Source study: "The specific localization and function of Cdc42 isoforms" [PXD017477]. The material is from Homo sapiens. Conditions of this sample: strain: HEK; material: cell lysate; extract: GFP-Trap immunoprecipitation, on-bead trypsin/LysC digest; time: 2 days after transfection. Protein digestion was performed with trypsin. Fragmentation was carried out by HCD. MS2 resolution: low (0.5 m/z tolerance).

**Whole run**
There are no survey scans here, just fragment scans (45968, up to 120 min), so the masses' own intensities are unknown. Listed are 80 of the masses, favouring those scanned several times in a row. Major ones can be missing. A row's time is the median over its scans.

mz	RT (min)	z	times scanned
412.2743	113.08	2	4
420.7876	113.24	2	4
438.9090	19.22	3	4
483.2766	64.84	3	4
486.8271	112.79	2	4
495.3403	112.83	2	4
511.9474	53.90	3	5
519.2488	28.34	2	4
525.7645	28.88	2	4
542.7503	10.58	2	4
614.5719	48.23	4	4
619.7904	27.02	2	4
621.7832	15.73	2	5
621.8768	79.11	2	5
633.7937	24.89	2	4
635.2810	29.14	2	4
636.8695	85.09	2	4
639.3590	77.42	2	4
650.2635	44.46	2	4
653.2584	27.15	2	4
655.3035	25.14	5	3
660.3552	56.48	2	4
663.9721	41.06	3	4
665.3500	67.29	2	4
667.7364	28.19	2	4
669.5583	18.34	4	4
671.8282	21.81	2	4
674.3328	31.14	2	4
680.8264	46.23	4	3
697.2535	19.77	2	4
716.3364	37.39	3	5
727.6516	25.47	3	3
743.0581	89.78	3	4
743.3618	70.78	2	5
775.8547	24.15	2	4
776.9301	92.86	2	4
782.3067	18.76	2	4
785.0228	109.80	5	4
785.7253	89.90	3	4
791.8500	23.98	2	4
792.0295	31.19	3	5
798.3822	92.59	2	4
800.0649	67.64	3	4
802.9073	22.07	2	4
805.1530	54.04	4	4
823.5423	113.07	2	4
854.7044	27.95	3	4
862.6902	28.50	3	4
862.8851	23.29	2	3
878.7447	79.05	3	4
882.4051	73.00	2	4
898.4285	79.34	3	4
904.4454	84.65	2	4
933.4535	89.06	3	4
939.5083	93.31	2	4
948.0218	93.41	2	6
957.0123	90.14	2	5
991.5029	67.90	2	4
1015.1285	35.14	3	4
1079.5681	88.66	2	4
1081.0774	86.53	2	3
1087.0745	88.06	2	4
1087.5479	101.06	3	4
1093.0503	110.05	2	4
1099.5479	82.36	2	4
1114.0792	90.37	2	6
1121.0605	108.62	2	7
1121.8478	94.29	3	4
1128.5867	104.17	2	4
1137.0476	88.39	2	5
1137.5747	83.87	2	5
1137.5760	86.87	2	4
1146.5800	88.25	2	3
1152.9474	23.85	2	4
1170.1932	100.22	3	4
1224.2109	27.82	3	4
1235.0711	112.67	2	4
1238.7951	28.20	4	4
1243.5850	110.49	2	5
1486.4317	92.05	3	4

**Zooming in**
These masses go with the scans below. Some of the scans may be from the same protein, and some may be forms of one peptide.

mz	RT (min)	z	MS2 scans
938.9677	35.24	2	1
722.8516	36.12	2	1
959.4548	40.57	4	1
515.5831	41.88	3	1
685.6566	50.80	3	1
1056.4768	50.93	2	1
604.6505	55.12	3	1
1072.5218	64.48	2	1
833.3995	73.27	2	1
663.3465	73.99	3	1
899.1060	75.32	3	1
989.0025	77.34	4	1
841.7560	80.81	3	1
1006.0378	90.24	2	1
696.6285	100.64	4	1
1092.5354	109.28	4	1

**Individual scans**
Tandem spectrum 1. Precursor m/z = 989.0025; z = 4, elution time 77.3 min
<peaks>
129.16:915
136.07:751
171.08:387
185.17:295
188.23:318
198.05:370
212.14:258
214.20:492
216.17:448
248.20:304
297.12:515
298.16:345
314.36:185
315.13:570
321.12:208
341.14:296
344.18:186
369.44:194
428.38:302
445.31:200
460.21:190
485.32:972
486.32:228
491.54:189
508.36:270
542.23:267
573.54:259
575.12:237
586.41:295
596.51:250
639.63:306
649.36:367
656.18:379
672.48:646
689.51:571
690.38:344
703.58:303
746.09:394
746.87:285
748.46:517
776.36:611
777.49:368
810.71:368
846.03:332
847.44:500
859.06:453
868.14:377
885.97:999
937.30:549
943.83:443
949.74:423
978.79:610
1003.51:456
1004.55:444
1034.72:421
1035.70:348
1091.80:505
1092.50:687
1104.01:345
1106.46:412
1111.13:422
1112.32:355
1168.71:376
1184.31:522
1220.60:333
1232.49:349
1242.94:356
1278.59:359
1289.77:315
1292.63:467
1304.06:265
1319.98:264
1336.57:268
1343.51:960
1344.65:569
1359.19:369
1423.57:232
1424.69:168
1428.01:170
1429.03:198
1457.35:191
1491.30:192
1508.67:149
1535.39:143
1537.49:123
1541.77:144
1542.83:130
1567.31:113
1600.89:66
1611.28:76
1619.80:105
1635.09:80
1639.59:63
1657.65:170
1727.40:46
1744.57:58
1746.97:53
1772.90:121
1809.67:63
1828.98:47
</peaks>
Fragment assignments: 136.07 (Y immonium), 214.20 (b(2)), 341.14 (b(6)(2+)), 542.23 (y(4)), 596.51 (b(10)(2+)), 672.48 (y(11)(2+)), 689.51 (b(12)(2+)), 746.09 (b(13)(2+)), 810.71 (b(14)(2+)), 868.14 (b(15)(2+)), 885.97 (y(15)(2+)), 949.74 (b(16)(2+)), 1003.51 (y(8)), 1034.72 (b(18)(2+)), 1092.50 (b(19)(2+)), 1232.49 (y(21)(2+)), 1278.59 (b(11)), 1343.51 (y(11)), 1344.65 (y(11) isotope), 1541.77 (y(13)-18), 1542.83 (y(13)-18 isotope), 1619.80 (b(14))
Shortlist:
  VNLKKPQHVFSVLEDYGLDPNCIPENPHNIYFGR 90%

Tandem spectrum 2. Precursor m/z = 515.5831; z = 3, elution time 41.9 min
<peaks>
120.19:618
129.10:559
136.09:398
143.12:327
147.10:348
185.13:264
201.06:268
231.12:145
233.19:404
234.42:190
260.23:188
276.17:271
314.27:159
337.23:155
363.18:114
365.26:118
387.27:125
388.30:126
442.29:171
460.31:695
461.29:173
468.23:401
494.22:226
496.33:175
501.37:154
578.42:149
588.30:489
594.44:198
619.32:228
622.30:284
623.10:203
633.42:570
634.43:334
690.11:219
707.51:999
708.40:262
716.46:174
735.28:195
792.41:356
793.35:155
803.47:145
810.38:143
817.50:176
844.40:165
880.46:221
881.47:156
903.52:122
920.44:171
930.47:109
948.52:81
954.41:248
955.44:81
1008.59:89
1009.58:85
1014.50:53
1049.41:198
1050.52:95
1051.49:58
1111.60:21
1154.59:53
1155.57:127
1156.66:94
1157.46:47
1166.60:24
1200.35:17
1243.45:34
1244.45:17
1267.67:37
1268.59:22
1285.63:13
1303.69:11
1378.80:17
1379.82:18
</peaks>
Fragment assignments: 120.19 (F immonium), 129.10 (y(1)-18), 147.10 (y(1)), 260.23 (y(2)), 363.18 (y(3)), 442.29 (y(4)-18), 460.31 (y(4)), 461.29 (y(4) isotope), 468.23 (a(5)), 496.33 (b(5)), 588.30 (y(6)), 622.30 (y(12)(2+)), 707.51 (y(14)(2+)), 735.28 (y(7)), 792.41 (y(8)), 793.35 (y(8) isotope), 810.38 (b(8)), 920.44 (y(9)), 1014.50 (b(10)), 1049.41 (y(10)), 1050.52 (y(10) isotope), 1154.59 (a(12)), 1243.45 (y(12)), 1244.45 (y(12) isotope), 1267.67 (b(13)-18), 1268.59 (b(13)-18 isotope), 1285.63 (b(13))
Shortlist:
  MGLGHEQGFGAPCLK 90%

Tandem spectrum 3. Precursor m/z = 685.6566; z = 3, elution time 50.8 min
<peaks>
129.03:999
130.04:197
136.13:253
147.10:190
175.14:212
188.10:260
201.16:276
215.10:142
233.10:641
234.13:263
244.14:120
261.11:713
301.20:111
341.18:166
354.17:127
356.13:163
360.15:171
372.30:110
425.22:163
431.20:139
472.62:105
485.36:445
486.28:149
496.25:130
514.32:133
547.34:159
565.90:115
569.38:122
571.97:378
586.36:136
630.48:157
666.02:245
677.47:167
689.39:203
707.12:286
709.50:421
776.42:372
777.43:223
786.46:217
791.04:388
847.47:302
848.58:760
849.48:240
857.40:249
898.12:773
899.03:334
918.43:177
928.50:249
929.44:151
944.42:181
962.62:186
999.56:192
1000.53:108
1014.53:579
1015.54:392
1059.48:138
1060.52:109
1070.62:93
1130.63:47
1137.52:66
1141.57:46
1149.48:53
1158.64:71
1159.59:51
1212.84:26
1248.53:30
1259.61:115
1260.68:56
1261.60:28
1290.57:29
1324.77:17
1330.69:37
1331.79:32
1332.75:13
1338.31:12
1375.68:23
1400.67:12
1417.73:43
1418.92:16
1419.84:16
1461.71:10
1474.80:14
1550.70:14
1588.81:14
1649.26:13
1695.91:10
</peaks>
Fragment assignments: 129.03 (y(1)-18), 136.13 (Y immonium), 147.10 (y(1)), 201.16 (y(2)-17), 233.10 (a(2)), 261.11 (b(2)), 354.17 (y(9)(3+)), 360.15 (b(3)), 547.34 (y(5)), 630.48 (y(11)(2+)), 666.02 (y(12)(2+)), 689.39 (b(12)-18(2+)), 709.50 (y(13)(2+)), 791.04 (y(14)(2+)), 848.58 (y(15)(2+)), 898.12 (y(16)(2+)), 944.42 (y(8)), 962.62 (y(17)(2+)), 1059.48 (y(9)), 1060.52 (y(9) isotope), 1141.57 (y(10)-17), 1158.64 (y(10)), 1159.59 (y(10) isotope), 1259.61 (y(11)), 1260.68 (y(11) isotope), 1330.69 (y(12)), 1331.79 (y(12) isotope), 1417.73 (y(13)), 1418.92 (y(13) isotope), 1695.91 (y(15))
Shortlist:
  MEVDYSATVDQRLPECAK 90%

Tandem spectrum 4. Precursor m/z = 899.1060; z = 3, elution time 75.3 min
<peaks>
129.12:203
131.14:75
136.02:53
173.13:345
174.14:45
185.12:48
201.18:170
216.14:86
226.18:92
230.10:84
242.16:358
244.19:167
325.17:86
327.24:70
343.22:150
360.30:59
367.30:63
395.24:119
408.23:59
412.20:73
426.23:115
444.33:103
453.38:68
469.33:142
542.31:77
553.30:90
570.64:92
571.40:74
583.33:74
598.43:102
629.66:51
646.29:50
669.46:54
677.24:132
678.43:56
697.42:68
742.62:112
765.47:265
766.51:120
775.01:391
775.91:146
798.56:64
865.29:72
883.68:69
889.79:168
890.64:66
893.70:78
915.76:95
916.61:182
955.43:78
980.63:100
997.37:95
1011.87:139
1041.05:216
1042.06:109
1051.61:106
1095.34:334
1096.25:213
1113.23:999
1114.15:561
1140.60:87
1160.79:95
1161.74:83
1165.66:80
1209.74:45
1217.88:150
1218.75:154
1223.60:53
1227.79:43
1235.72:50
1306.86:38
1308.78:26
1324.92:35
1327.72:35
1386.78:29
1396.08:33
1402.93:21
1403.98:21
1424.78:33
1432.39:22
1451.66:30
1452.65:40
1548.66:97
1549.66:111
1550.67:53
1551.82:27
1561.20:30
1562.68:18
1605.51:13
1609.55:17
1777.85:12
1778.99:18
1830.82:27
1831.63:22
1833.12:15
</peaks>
Fragment assignments: 129.12 (y(1)-18), 136.02 (Y immonium), 242.16 (b(2)), 325.17 (b(3)-18), 343.22 (b(3)), 408.23 (y(6)(2+)), 453.38 (b(4)-18), 553.30 (y(4)), 742.62 (y(20)(3+)), 775.01 (y(13)(2+)), 915.76 (y(16)(2+)), 955.43 (y(8)-18), 1113.23 (y(20)(2+)), 1218.75 (y(22)-18(2+)), 1223.60 (y(10)), 1451.66 (y(12)), 1548.66 (y(13)), 1549.66 (y(13) isotope), 1830.82 (y(16)), 1831.63 (y(16) isotope)
Shortlist:
  LQTQPPSLPGQPPMYSGTFDCFRK 90%

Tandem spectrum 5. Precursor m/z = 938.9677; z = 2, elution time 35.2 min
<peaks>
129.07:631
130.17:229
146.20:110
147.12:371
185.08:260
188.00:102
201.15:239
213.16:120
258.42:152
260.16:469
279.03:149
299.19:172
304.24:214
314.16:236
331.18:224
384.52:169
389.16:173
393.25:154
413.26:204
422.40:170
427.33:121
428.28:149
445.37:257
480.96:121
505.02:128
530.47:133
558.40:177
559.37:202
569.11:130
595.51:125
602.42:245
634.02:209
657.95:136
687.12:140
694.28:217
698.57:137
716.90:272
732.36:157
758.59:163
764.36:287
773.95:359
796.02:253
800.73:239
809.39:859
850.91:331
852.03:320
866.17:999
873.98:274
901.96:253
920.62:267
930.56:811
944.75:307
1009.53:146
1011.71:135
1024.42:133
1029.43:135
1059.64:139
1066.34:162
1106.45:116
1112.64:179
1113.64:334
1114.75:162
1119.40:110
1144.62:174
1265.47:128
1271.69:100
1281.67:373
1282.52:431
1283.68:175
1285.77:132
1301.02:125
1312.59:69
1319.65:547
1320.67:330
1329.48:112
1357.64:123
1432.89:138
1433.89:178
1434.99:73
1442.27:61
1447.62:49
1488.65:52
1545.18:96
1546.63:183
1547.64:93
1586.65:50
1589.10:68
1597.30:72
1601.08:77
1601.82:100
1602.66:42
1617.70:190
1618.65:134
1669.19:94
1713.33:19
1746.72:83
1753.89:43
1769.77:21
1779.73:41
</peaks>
Fragment assignments: 129.07 (y(1)-18), 147.12 (y(1)), 260.16 (b(2) or y(2)), 331.18 (y(3)), 389.16 (b(3)), 427.33 (y(4)-18), 428.28 (y(4)-17), 445.37 (y(4)), 558.40 (y(5)), 716.90 (b(12)(2+)), 758.59 (y(7)), 764.36 (b(6)), 773.95 (b(13)(2+)), 809.39 (y(14)(2+) or b(14)(2+)), 866.17 (b(15)(2+)), 1113.64 (y(10)), 1114.75 (y(10) isotope), 1119.40 (b(9)), 1319.65 (b(11)), 1320.67 (b(11) isotope), 1488.65 (y(13)), 1546.63 (b(13)), 1547.64 (b(13) isotope), 1617.70 (b(14) or y(14))
Shortlist:
  MKEEMDRAQAELNALK 99%

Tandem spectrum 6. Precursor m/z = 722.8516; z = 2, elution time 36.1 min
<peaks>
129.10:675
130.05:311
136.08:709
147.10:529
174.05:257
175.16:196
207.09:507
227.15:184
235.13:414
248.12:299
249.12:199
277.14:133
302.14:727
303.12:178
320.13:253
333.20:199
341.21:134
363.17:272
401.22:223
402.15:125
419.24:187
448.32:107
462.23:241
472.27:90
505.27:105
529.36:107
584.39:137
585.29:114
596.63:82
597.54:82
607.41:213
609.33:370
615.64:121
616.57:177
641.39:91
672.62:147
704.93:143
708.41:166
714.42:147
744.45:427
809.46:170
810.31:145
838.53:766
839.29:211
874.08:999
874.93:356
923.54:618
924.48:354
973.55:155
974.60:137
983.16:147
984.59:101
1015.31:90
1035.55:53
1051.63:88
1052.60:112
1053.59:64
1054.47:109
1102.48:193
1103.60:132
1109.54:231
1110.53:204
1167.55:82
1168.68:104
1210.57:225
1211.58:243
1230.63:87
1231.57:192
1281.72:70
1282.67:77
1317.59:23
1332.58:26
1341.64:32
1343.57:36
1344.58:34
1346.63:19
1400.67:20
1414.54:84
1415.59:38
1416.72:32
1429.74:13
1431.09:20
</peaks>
Fragment assignments: 129.10 (y(1)-18), 147.10 (y(1)), 207.09 (a(2)), 235.13 (b(2)), 248.12 (y(2)), 363.17 (y(3)), 462.23 (y(4)), 609.33 (y(5)), 641.39 (y(12)(2+)), 708.41 (y(6)), 809.46 (y(7)), 923.54 (y(8)), 924.48 (y(8) isotope), 1035.55 (y(9)-17), 1052.60 (y(9)), 1053.59 (y(9) isotope), 1054.47 (a(10)), 1109.54 (y(10)), 1110.53 (y(10) isotope), 1210.57 (y(11))
Shortlist:
  YATGENTVFVDTK 99%

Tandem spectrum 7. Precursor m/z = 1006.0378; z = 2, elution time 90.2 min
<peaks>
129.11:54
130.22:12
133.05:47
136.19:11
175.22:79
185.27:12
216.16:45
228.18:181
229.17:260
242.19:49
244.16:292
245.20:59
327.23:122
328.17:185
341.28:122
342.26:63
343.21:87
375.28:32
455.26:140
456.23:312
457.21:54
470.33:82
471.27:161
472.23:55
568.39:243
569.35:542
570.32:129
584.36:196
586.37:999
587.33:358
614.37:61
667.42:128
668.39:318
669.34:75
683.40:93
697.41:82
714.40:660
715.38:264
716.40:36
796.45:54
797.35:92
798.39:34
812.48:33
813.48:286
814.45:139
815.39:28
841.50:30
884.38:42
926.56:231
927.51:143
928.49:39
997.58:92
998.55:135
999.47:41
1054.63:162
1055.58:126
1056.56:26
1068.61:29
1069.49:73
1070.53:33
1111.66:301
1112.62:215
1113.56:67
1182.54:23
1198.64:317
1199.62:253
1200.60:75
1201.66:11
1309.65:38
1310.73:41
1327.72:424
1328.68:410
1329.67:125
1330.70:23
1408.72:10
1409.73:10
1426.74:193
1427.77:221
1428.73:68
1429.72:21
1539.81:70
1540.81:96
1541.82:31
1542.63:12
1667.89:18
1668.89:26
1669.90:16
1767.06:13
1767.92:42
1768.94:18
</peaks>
Fragment assignments: 129.11 (y(1)-18), 244.16 (y(2)), 327.23 (b(3)-17), 341.28 (y(3)), 470.33 (y(4)), 584.36 (y(5)), 667.42 (y(6)), 714.40 (b(13)(2+)), 796.45 (y(7)-18), 797.35 (y(7)-17), 798.39 (y(7)-17 isotope), 1069.49 (b(10)), 1070.53 (b(10) isotope), 1327.72 (b(12)-17), 1328.68 (b(12)-17 isotope), 1427.77 (b(13)), 1428.73 (b(13) isotope), 1667.89 (y(15)), 1767.92 (b(16)), 1768.94 (b(16) isotope)
Shortlist:
  FPVSILQNGIKM(ox)T(-h2o)NEPPK 90%

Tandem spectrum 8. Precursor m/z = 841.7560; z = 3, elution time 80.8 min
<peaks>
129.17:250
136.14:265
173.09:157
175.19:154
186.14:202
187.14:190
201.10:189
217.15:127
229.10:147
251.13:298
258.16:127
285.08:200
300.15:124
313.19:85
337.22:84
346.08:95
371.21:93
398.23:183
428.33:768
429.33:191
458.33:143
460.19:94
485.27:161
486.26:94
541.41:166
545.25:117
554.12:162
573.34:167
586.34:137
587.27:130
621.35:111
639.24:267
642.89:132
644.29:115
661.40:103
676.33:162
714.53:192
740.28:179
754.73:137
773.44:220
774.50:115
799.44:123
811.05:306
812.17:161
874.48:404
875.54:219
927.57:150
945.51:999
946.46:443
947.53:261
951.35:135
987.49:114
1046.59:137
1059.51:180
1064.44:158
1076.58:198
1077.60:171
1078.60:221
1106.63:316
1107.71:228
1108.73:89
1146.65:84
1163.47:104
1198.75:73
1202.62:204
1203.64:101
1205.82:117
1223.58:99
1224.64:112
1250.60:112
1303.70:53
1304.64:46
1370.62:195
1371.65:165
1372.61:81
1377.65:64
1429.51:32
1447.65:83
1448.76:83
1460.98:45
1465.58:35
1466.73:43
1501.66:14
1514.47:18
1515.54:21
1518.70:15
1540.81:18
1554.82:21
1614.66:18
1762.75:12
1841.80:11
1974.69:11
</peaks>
Fragment assignments: 129.17 (y(1)-18 or b(3)(2+)), 186.14 (b(2)), 201.10 (y(2)-17), 229.10 (a(3)), 313.19 (y(3)-18), 371.21 (b(5)), 428.33 (y(4)), 429.33 (y(4) isotope), 485.27 (b(7)), 541.41 (y(5)), 573.34 (y(11)(2+)), 621.35 (b(9)-18), 639.24 (b(9)), 661.40 (b(17)(2+)), 740.28 (b(10)), 773.44 (y(7)), 774.50 (y(7) isotope), 874.48 (y(8)), 875.54 (y(8) isotope), 927.57 (b(23)(2+) or y(9)-18), 945.51 (y(9)), 946.46 (y(9) isotope), 951.35 (b(13)), 1064.44 (b(14)), 1202.62 (y(12)), 1203.64 (y(12) isotope), 1224.64 (y(28)-18(2+)), 1250.60 (b(16)), 1303.70 (b(17)-18), 1447.65 (b(19)-18), 1448.76 (b(19)-18 isotope), 1465.58 (b(19)), 1554.82 (y(16)-18)
Shortlist:
  GQAGGGGPGTGPGLGEAGSLATCELPLAK 90%

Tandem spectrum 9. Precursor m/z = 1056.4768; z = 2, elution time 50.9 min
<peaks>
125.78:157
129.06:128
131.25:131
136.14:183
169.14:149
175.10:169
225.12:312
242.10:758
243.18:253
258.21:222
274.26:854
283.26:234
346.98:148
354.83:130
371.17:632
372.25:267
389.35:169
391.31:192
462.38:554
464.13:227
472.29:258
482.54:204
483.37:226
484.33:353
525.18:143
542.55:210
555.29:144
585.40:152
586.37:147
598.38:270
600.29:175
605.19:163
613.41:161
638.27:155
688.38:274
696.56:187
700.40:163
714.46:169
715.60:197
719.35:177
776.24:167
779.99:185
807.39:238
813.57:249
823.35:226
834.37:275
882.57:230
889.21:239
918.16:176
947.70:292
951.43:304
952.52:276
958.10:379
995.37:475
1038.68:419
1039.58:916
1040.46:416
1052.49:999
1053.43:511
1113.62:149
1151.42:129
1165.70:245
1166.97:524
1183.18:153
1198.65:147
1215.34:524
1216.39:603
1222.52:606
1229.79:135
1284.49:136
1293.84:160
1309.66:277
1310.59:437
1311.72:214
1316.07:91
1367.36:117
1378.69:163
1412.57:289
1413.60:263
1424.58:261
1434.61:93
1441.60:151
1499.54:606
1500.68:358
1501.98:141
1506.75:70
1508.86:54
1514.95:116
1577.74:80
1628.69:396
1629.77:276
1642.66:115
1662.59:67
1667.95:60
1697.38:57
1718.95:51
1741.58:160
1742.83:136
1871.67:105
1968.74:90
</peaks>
Fragment assignments: 175.10 (y(1)), 225.12 (b(2)-17), 242.10 (b(2)), 274.26 (y(2)), 371.17 (b(3)), 389.35 (y(3)), 472.29 (y(4)-18), 484.33 (b(4)), 585.40 (a(5)), 605.19 (y(5)), 613.41 (b(5)), 700.40 (b(6)), 807.39 (y(7)), 995.37 (y(9)), 1052.49 (y(10)), 1053.43 (y(10) isotope), 1222.52 (y(12)), 1309.66 (y(13)), 1412.57 (y(14)), 1413.60 (y(14) isotope), 1499.54 (y(15)), 1500.68 (y(15) isotope), 1628.69 (y(16)), 1629.77 (y(16) isotope)
Shortlist:
  LQELESCSGLGSTSDDTDVR 90%

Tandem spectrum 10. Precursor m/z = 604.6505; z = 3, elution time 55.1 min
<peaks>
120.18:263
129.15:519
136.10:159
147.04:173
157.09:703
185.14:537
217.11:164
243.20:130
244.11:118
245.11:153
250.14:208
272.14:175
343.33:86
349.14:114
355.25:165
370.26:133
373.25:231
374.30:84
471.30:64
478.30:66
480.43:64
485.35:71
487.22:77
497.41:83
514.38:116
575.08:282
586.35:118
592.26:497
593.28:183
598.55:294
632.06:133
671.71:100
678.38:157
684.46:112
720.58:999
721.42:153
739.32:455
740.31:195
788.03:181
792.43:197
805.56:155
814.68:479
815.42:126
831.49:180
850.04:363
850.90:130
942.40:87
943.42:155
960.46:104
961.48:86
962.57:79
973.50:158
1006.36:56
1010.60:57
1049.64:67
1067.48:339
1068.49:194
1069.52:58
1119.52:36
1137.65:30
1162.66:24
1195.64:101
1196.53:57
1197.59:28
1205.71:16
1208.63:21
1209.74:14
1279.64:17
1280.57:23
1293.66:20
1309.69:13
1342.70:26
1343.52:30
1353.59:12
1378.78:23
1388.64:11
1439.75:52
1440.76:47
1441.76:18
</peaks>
Fragment assignments: 120.18 (F immonium), 129.15 (y(1)-18), 147.04 (y(1)), 157.09 (a(2)), 185.14 (b(2)), 250.14 (y(2)), 272.14 (b(3)), 349.14 (y(3)), 355.25 (b(4)-18), 370.26 (y(7)(2+)), 373.25 (b(4) or b(7)(2+)), 478.30 (y(4)), 514.38 (y(15)(3+)), 592.26 (y(6)), 593.28 (y(6) isotope), 671.71 (y(13)(2+)), 720.58 (y(14)(2+)), 739.32 (y(7)), 740.31 (y(7) isotope), 805.56 (y(16)-18(2+)), 814.68 (y(16)(2+)), 850.04 (y(17)(2+)), 960.46 (b(10)), 1010.60 (y(10)), 1067.48 (y(11)), 1068.49 (y(11) isotope), 1195.64 (y(12)), 1196.53 (y(12) isotope), 1342.70 (y(13)), 1439.75 (y(14)), 1440.76 (y(14) isotope)
Shortlist:
  LASTPFKGGTLFGGEVCK 90%

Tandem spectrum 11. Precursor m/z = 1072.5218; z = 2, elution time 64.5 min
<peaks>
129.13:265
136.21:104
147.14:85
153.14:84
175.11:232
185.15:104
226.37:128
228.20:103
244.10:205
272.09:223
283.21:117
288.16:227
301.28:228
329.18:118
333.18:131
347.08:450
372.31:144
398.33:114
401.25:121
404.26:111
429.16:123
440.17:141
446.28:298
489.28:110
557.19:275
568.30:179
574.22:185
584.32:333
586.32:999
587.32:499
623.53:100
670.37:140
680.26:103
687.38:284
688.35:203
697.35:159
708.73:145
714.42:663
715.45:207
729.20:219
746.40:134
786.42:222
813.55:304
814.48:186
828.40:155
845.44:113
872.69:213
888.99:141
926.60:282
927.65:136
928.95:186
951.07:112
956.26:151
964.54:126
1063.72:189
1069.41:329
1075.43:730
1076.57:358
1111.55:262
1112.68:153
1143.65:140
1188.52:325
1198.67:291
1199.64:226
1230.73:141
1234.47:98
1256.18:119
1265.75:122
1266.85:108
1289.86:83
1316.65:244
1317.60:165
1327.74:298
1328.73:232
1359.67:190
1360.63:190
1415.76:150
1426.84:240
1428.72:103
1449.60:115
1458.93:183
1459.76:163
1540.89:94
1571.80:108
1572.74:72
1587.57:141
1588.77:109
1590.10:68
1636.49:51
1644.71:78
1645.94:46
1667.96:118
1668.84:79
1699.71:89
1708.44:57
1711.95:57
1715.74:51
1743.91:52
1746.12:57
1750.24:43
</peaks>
Fragment assignments: 129.13 (y(1)-18), 147.14 (y(1)), 244.10 (y(2)), 283.21 (y(3)-18), 288.16 (b(3)), 301.28 (y(3)), 401.25 (b(4)), 429.16 (y(4)), 440.17 (b(5)-18), 557.19 (b(6)), 584.32 (b(12)(2+)), 586.32 (a(7)), 729.20 (b(8)), 746.40 (y(7)), 828.40 (b(9)), 872.69 (y(17)(2+)), 928.95 (y(18)(2+)), 964.54 (y(19)(2+)), 1063.72 (prec-18(2+)), 1069.41 (b(11)), 1075.43 (y(10)), 1076.57 (y(10) isotope), 1188.52 (y(11)), 1316.65 (y(12)), 1317.60 (y(12) isotope), 1415.76 (y(13)), 1587.57 (y(15)), 1644.71 (b(16)), 1715.74 (b(17)), 1743.91 (y(17))
Shortlist:
  SEALGVGDVKLPCEMDAQGPK 90%

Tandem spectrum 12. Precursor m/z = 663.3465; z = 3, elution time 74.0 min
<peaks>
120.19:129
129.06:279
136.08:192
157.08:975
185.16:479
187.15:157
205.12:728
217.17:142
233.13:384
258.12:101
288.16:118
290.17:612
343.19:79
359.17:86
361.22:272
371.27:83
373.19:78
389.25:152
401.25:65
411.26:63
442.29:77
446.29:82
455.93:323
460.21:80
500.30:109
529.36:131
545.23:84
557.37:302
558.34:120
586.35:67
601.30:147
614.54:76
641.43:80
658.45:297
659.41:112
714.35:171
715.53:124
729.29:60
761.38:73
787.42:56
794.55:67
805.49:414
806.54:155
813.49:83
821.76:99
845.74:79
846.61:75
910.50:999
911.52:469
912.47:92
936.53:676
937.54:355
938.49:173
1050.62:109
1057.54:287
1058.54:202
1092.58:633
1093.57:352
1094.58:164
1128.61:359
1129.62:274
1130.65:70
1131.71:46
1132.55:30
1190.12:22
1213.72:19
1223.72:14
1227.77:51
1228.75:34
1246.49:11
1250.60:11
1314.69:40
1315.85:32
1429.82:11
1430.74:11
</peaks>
Fragment assignments: 120.19 (F immonium), 157.08 (a(2) or y(1)-18), 185.16 (b(2)), 258.12 (y(2)-18), 373.19 (a(4)), 401.25 (b(4)), 455.93 (y(8)(2+)), 460.21 (a(5)), 500.30 (y(4)), 529.36 (y(9)(2+)), 601.30 (y(5)), 614.54 (y(11)(2+)), 714.35 (y(6)), 761.38 (b(8)), 794.55 (y(15)(2+)), 813.49 (y(7)), 910.50 (y(8)), 911.52 (y(8) isotope), 1057.54 (y(9)), 1058.54 (y(9) isotope), 1128.61 (y(10)), 1129.62 (y(10) isotope), 1227.77 (y(11)), 1228.75 (y(11) isotope), 1314.69 (y(12)), 1315.85 (y(12) isotope), 1429.82 (y(13)), 1430.74 (y(13) isotope)
Shortlist:
  LALCSADSVAFPVLTHSTR 90%

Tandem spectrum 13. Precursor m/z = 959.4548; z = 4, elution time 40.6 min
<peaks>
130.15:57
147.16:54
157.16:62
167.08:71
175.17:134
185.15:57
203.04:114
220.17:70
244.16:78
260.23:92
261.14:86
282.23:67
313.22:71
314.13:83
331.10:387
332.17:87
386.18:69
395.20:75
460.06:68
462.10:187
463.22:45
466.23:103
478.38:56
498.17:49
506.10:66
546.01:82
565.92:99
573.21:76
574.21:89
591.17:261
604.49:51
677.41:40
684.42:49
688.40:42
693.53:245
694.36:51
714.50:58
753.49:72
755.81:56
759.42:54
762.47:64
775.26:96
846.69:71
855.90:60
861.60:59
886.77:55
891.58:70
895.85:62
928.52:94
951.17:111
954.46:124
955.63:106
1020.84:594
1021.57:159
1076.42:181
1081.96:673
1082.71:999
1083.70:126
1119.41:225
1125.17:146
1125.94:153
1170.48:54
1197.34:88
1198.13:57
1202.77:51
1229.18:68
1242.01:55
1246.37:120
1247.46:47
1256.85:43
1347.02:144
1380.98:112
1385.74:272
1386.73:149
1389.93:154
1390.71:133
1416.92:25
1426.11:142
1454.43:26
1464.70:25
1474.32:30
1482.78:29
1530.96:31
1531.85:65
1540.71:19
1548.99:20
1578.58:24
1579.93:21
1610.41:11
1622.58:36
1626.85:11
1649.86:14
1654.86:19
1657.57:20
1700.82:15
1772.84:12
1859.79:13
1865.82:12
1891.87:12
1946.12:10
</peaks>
Fragment assignments: 130.15 (y(1)-17), 147.16 (y(1)), 175.17 (a(2)), 203.04 (b(2)), 314.13 (b(3)-17), 331.10 (b(3)), 386.18 (y(3)-18), 462.10 (b(4)), 463.22 (b(4) isotope), 573.21 (b(5)-18), 574.21 (b(5)-17), 591.17 (b(5)), 693.53 (y(14)(2+)), 762.47 (y(7)), 775.26 (b(7)), 1020.84 (y(31)(3+)), 1081.96 (y(33)(3+)), 1125.17 (b(22)(2+) or y(34)(3+)), 1202.77 (y(24)(2+)), 1246.37 (y(25)(2+)), 1385.74 (y(14)), 1386.73 (y(14) isotope), 1389.93 (y(28)(2+))
Shortlist:
  SDQMEPSPLASSLSDTNKDSTGSLPGSGSTHGTSLKEK at M+1 70%
  SDQMEPSPLASSLSDTN(deam)KDSTGSLPGSGSTHGTSLKEK 15%

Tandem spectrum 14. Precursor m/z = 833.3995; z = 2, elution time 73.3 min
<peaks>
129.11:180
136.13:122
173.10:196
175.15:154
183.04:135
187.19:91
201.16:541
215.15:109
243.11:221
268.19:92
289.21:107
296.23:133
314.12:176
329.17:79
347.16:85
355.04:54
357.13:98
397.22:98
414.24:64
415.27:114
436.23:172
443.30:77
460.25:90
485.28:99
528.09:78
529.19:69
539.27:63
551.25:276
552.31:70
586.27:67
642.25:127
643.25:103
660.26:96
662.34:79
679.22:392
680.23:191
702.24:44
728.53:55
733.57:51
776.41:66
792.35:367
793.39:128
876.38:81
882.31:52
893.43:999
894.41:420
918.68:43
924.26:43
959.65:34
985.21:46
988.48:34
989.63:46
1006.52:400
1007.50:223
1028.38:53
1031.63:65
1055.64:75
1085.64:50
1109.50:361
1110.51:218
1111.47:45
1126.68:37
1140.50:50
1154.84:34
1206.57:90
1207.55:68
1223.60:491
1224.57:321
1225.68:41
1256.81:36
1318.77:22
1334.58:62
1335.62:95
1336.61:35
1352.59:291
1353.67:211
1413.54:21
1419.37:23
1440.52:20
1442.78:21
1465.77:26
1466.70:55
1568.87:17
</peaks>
Fragment assignments: 173.10 (a(2)), 175.15 (y(1)), 183.04 (b(2)-18), 201.16 (b(2)), 289.21 (y(2)), 296.23 (b(3)-18), 314.12 (b(3)), 415.27 (a(4)), 436.23 (y(3)), 443.30 (b(4)), 539.27 (b(5)-18), 551.25 (y(4)), 552.31 (y(4) isotope), 642.25 (b(6)-18), 660.26 (b(6)), 662.34 (y(5)-17), 679.22 (y(5)), 680.23 (y(5) isotope), 733.57 (y(12)(2+)), 792.35 (y(6)), 793.39 (y(6) isotope), 876.38 (y(7)-17), 893.43 (y(7)), 894.41 (y(7) isotope), 988.48 (y(8)-18), 989.63 (y(8)-17), 1006.52 (y(8)), 1007.50 (y(8) isotope), 1109.50 (y(9)), 1110.51 (y(9) isotope), 1206.57 (y(10)-17), 1207.55 (y(10)-17 isotope), 1223.60 (y(10)), 1224.57 (y(10) isotope), 1334.58 (y(11)-18), 1335.62 (y(11)-17), 1336.61 (y(11)-17 isotope), 1352.59 (y(11)), 1353.67 (y(11) isotope), 1465.77 (y(12))
Shortlist:
  EALENCITLQDFNR 90%

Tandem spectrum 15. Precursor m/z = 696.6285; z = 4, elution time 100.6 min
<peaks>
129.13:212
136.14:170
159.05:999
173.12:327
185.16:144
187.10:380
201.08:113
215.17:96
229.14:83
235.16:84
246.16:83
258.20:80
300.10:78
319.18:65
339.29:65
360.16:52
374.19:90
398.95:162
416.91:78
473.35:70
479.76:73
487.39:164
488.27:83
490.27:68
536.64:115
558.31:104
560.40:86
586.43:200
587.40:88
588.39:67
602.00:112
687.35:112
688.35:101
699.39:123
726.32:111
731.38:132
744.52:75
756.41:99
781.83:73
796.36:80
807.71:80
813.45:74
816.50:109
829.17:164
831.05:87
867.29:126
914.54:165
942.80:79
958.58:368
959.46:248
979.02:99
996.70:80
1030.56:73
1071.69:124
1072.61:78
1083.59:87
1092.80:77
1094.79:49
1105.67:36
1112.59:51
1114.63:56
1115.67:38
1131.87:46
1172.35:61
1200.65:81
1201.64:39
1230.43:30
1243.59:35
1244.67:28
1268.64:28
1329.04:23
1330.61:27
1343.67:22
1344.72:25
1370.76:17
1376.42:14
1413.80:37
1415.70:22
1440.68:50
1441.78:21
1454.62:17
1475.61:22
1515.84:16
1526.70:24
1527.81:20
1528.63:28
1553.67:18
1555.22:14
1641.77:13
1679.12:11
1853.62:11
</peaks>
Fragment assignments: 129.13 (y(1)-18), 159.05 (W immonium), 187.10 (b(2)), 300.10 (b(3)), 339.29 (b(4)-18), 487.39 (y(4)), 536.64 (y(10)(2+)), 731.38 (y(6)), 958.58 (y(9)), 959.46 (y(9) isotope), 1071.69 (y(10)), 1072.61 (y(10) isotope), 1200.65 (y(11)), 1201.64 (y(11) isotope), 1268.64 (b(12)), 1515.84 (y(13))
Shortlist:
  SVIGLMDIKPVDWEEIGGLEDVKLK 99%

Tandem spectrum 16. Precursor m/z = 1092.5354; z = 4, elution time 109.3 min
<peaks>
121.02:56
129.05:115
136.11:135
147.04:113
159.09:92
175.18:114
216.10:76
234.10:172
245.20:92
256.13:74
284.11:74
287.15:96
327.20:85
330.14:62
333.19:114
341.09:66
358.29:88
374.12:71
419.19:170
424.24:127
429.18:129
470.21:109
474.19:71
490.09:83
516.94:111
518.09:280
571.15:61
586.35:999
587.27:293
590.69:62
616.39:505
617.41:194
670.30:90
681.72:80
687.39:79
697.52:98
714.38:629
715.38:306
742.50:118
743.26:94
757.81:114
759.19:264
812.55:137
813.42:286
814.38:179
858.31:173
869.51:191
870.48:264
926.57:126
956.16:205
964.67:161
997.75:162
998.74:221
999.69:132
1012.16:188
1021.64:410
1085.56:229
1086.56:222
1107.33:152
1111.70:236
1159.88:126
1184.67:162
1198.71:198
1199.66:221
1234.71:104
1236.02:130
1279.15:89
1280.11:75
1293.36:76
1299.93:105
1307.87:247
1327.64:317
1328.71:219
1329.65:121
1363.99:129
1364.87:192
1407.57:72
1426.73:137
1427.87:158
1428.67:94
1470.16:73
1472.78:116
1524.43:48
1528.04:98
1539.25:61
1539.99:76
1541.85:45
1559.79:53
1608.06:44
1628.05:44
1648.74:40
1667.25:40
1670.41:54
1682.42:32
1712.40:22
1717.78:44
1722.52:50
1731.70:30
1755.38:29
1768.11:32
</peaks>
Fragment assignments: 129.05 (y(1)-18), 136.11 (Y immonium), 147.04 (y(1)), 159.09 (W immonium), 216.10 (y(2)-18), 234.10 (y(2)), 333.19 (y(3)), 358.29 (y(6)(2+)), 616.39 (y(5)), 617.41 (y(5) isotope), 714.38 (y(13)(2+)), 715.38 (y(6)), 812.55 (y(7)), 869.51 (y(8)), 964.67 (b(16)(2+)), 1085.56 (y(10)), 1184.67 (y(11)), 1234.71 (b(21)(2+)), 1363.99 (b(23)(2+) or y(24)(2+)), 1426.73 (y(13)), 1539.25 (y(27)-18(2+))
Shortlist:
  KPYNPILGEIFQCHWTLPNDTEENTELVSEGPVPWVSK 90%

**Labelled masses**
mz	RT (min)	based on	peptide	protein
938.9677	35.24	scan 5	MKEEMDRAQAELNALK	TSG101
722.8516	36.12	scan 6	YATGENTVFVDTK	OSBPL9
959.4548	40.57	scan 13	SDQMEPSPLASSLSDTNKDSTGSLPGSGSTHGTSLKEK at M+1 (uncertain)	NCOA2, if the peptide is right
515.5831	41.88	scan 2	MGLGHEQGFGAPCLK	TES
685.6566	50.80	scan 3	MEVDYSATVDQRLPECAK	PSMD12
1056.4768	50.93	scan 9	LQELESCSGLGSTSDDTDVR	GAPVD1
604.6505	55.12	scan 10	LASTPFKGGTLFGGEVCK	TMPO
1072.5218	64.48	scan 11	SEALGVGDVKLPCEMDAQGPK	TES
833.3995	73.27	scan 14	EALENCITLQDFNR	NCAPG
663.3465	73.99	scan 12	LALCSADSVAFPVLTHSTR	GAPVD1
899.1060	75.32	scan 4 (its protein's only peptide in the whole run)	LQTQPPSLPGQPPMYSGTFDCFRK	SLC25A20 (rests on one peptide)
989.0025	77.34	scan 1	VNLKKPQHVFSVLEDYGLDPNCIPENPHNIYFGR	TRMT11
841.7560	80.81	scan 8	GQAGGGGPGTGPGLGEAGSLATCELPLAK	MSRB2
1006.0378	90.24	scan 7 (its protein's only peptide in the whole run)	FPVSILQNGIKM(ox)T(-h2o)NEPPK	DNAH3 (rests on one peptide)
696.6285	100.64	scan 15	SVIGLMDIKPVDWEEIGGLEDVKLK	AFG2B
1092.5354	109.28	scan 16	KPYNPILGEIFQCHWTLPNDTEENTELVSEGPVPWVSK	OSBPL9

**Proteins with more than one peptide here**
- Scans 2 and 11: 2 peptides of Testin (TES, Q9UGI8). These scans cover residues 10-24 and 184-204 of its 421 residues.
- Scans 6 and 16: 2 peptides of Oxysterol-binding protein-related protein 9 (OSBPL9, Q96SU4). These scans cover residues 452-489 and 633-645 of its 736 residues.
- Scans 9 and 12: 2 peptides of GTPase-activating protein and VPS9 domain-containing protein 1 (GAPVD1, Q14C86). These scans cover residues 735-754 and 1126-1144 of its 1478 residues.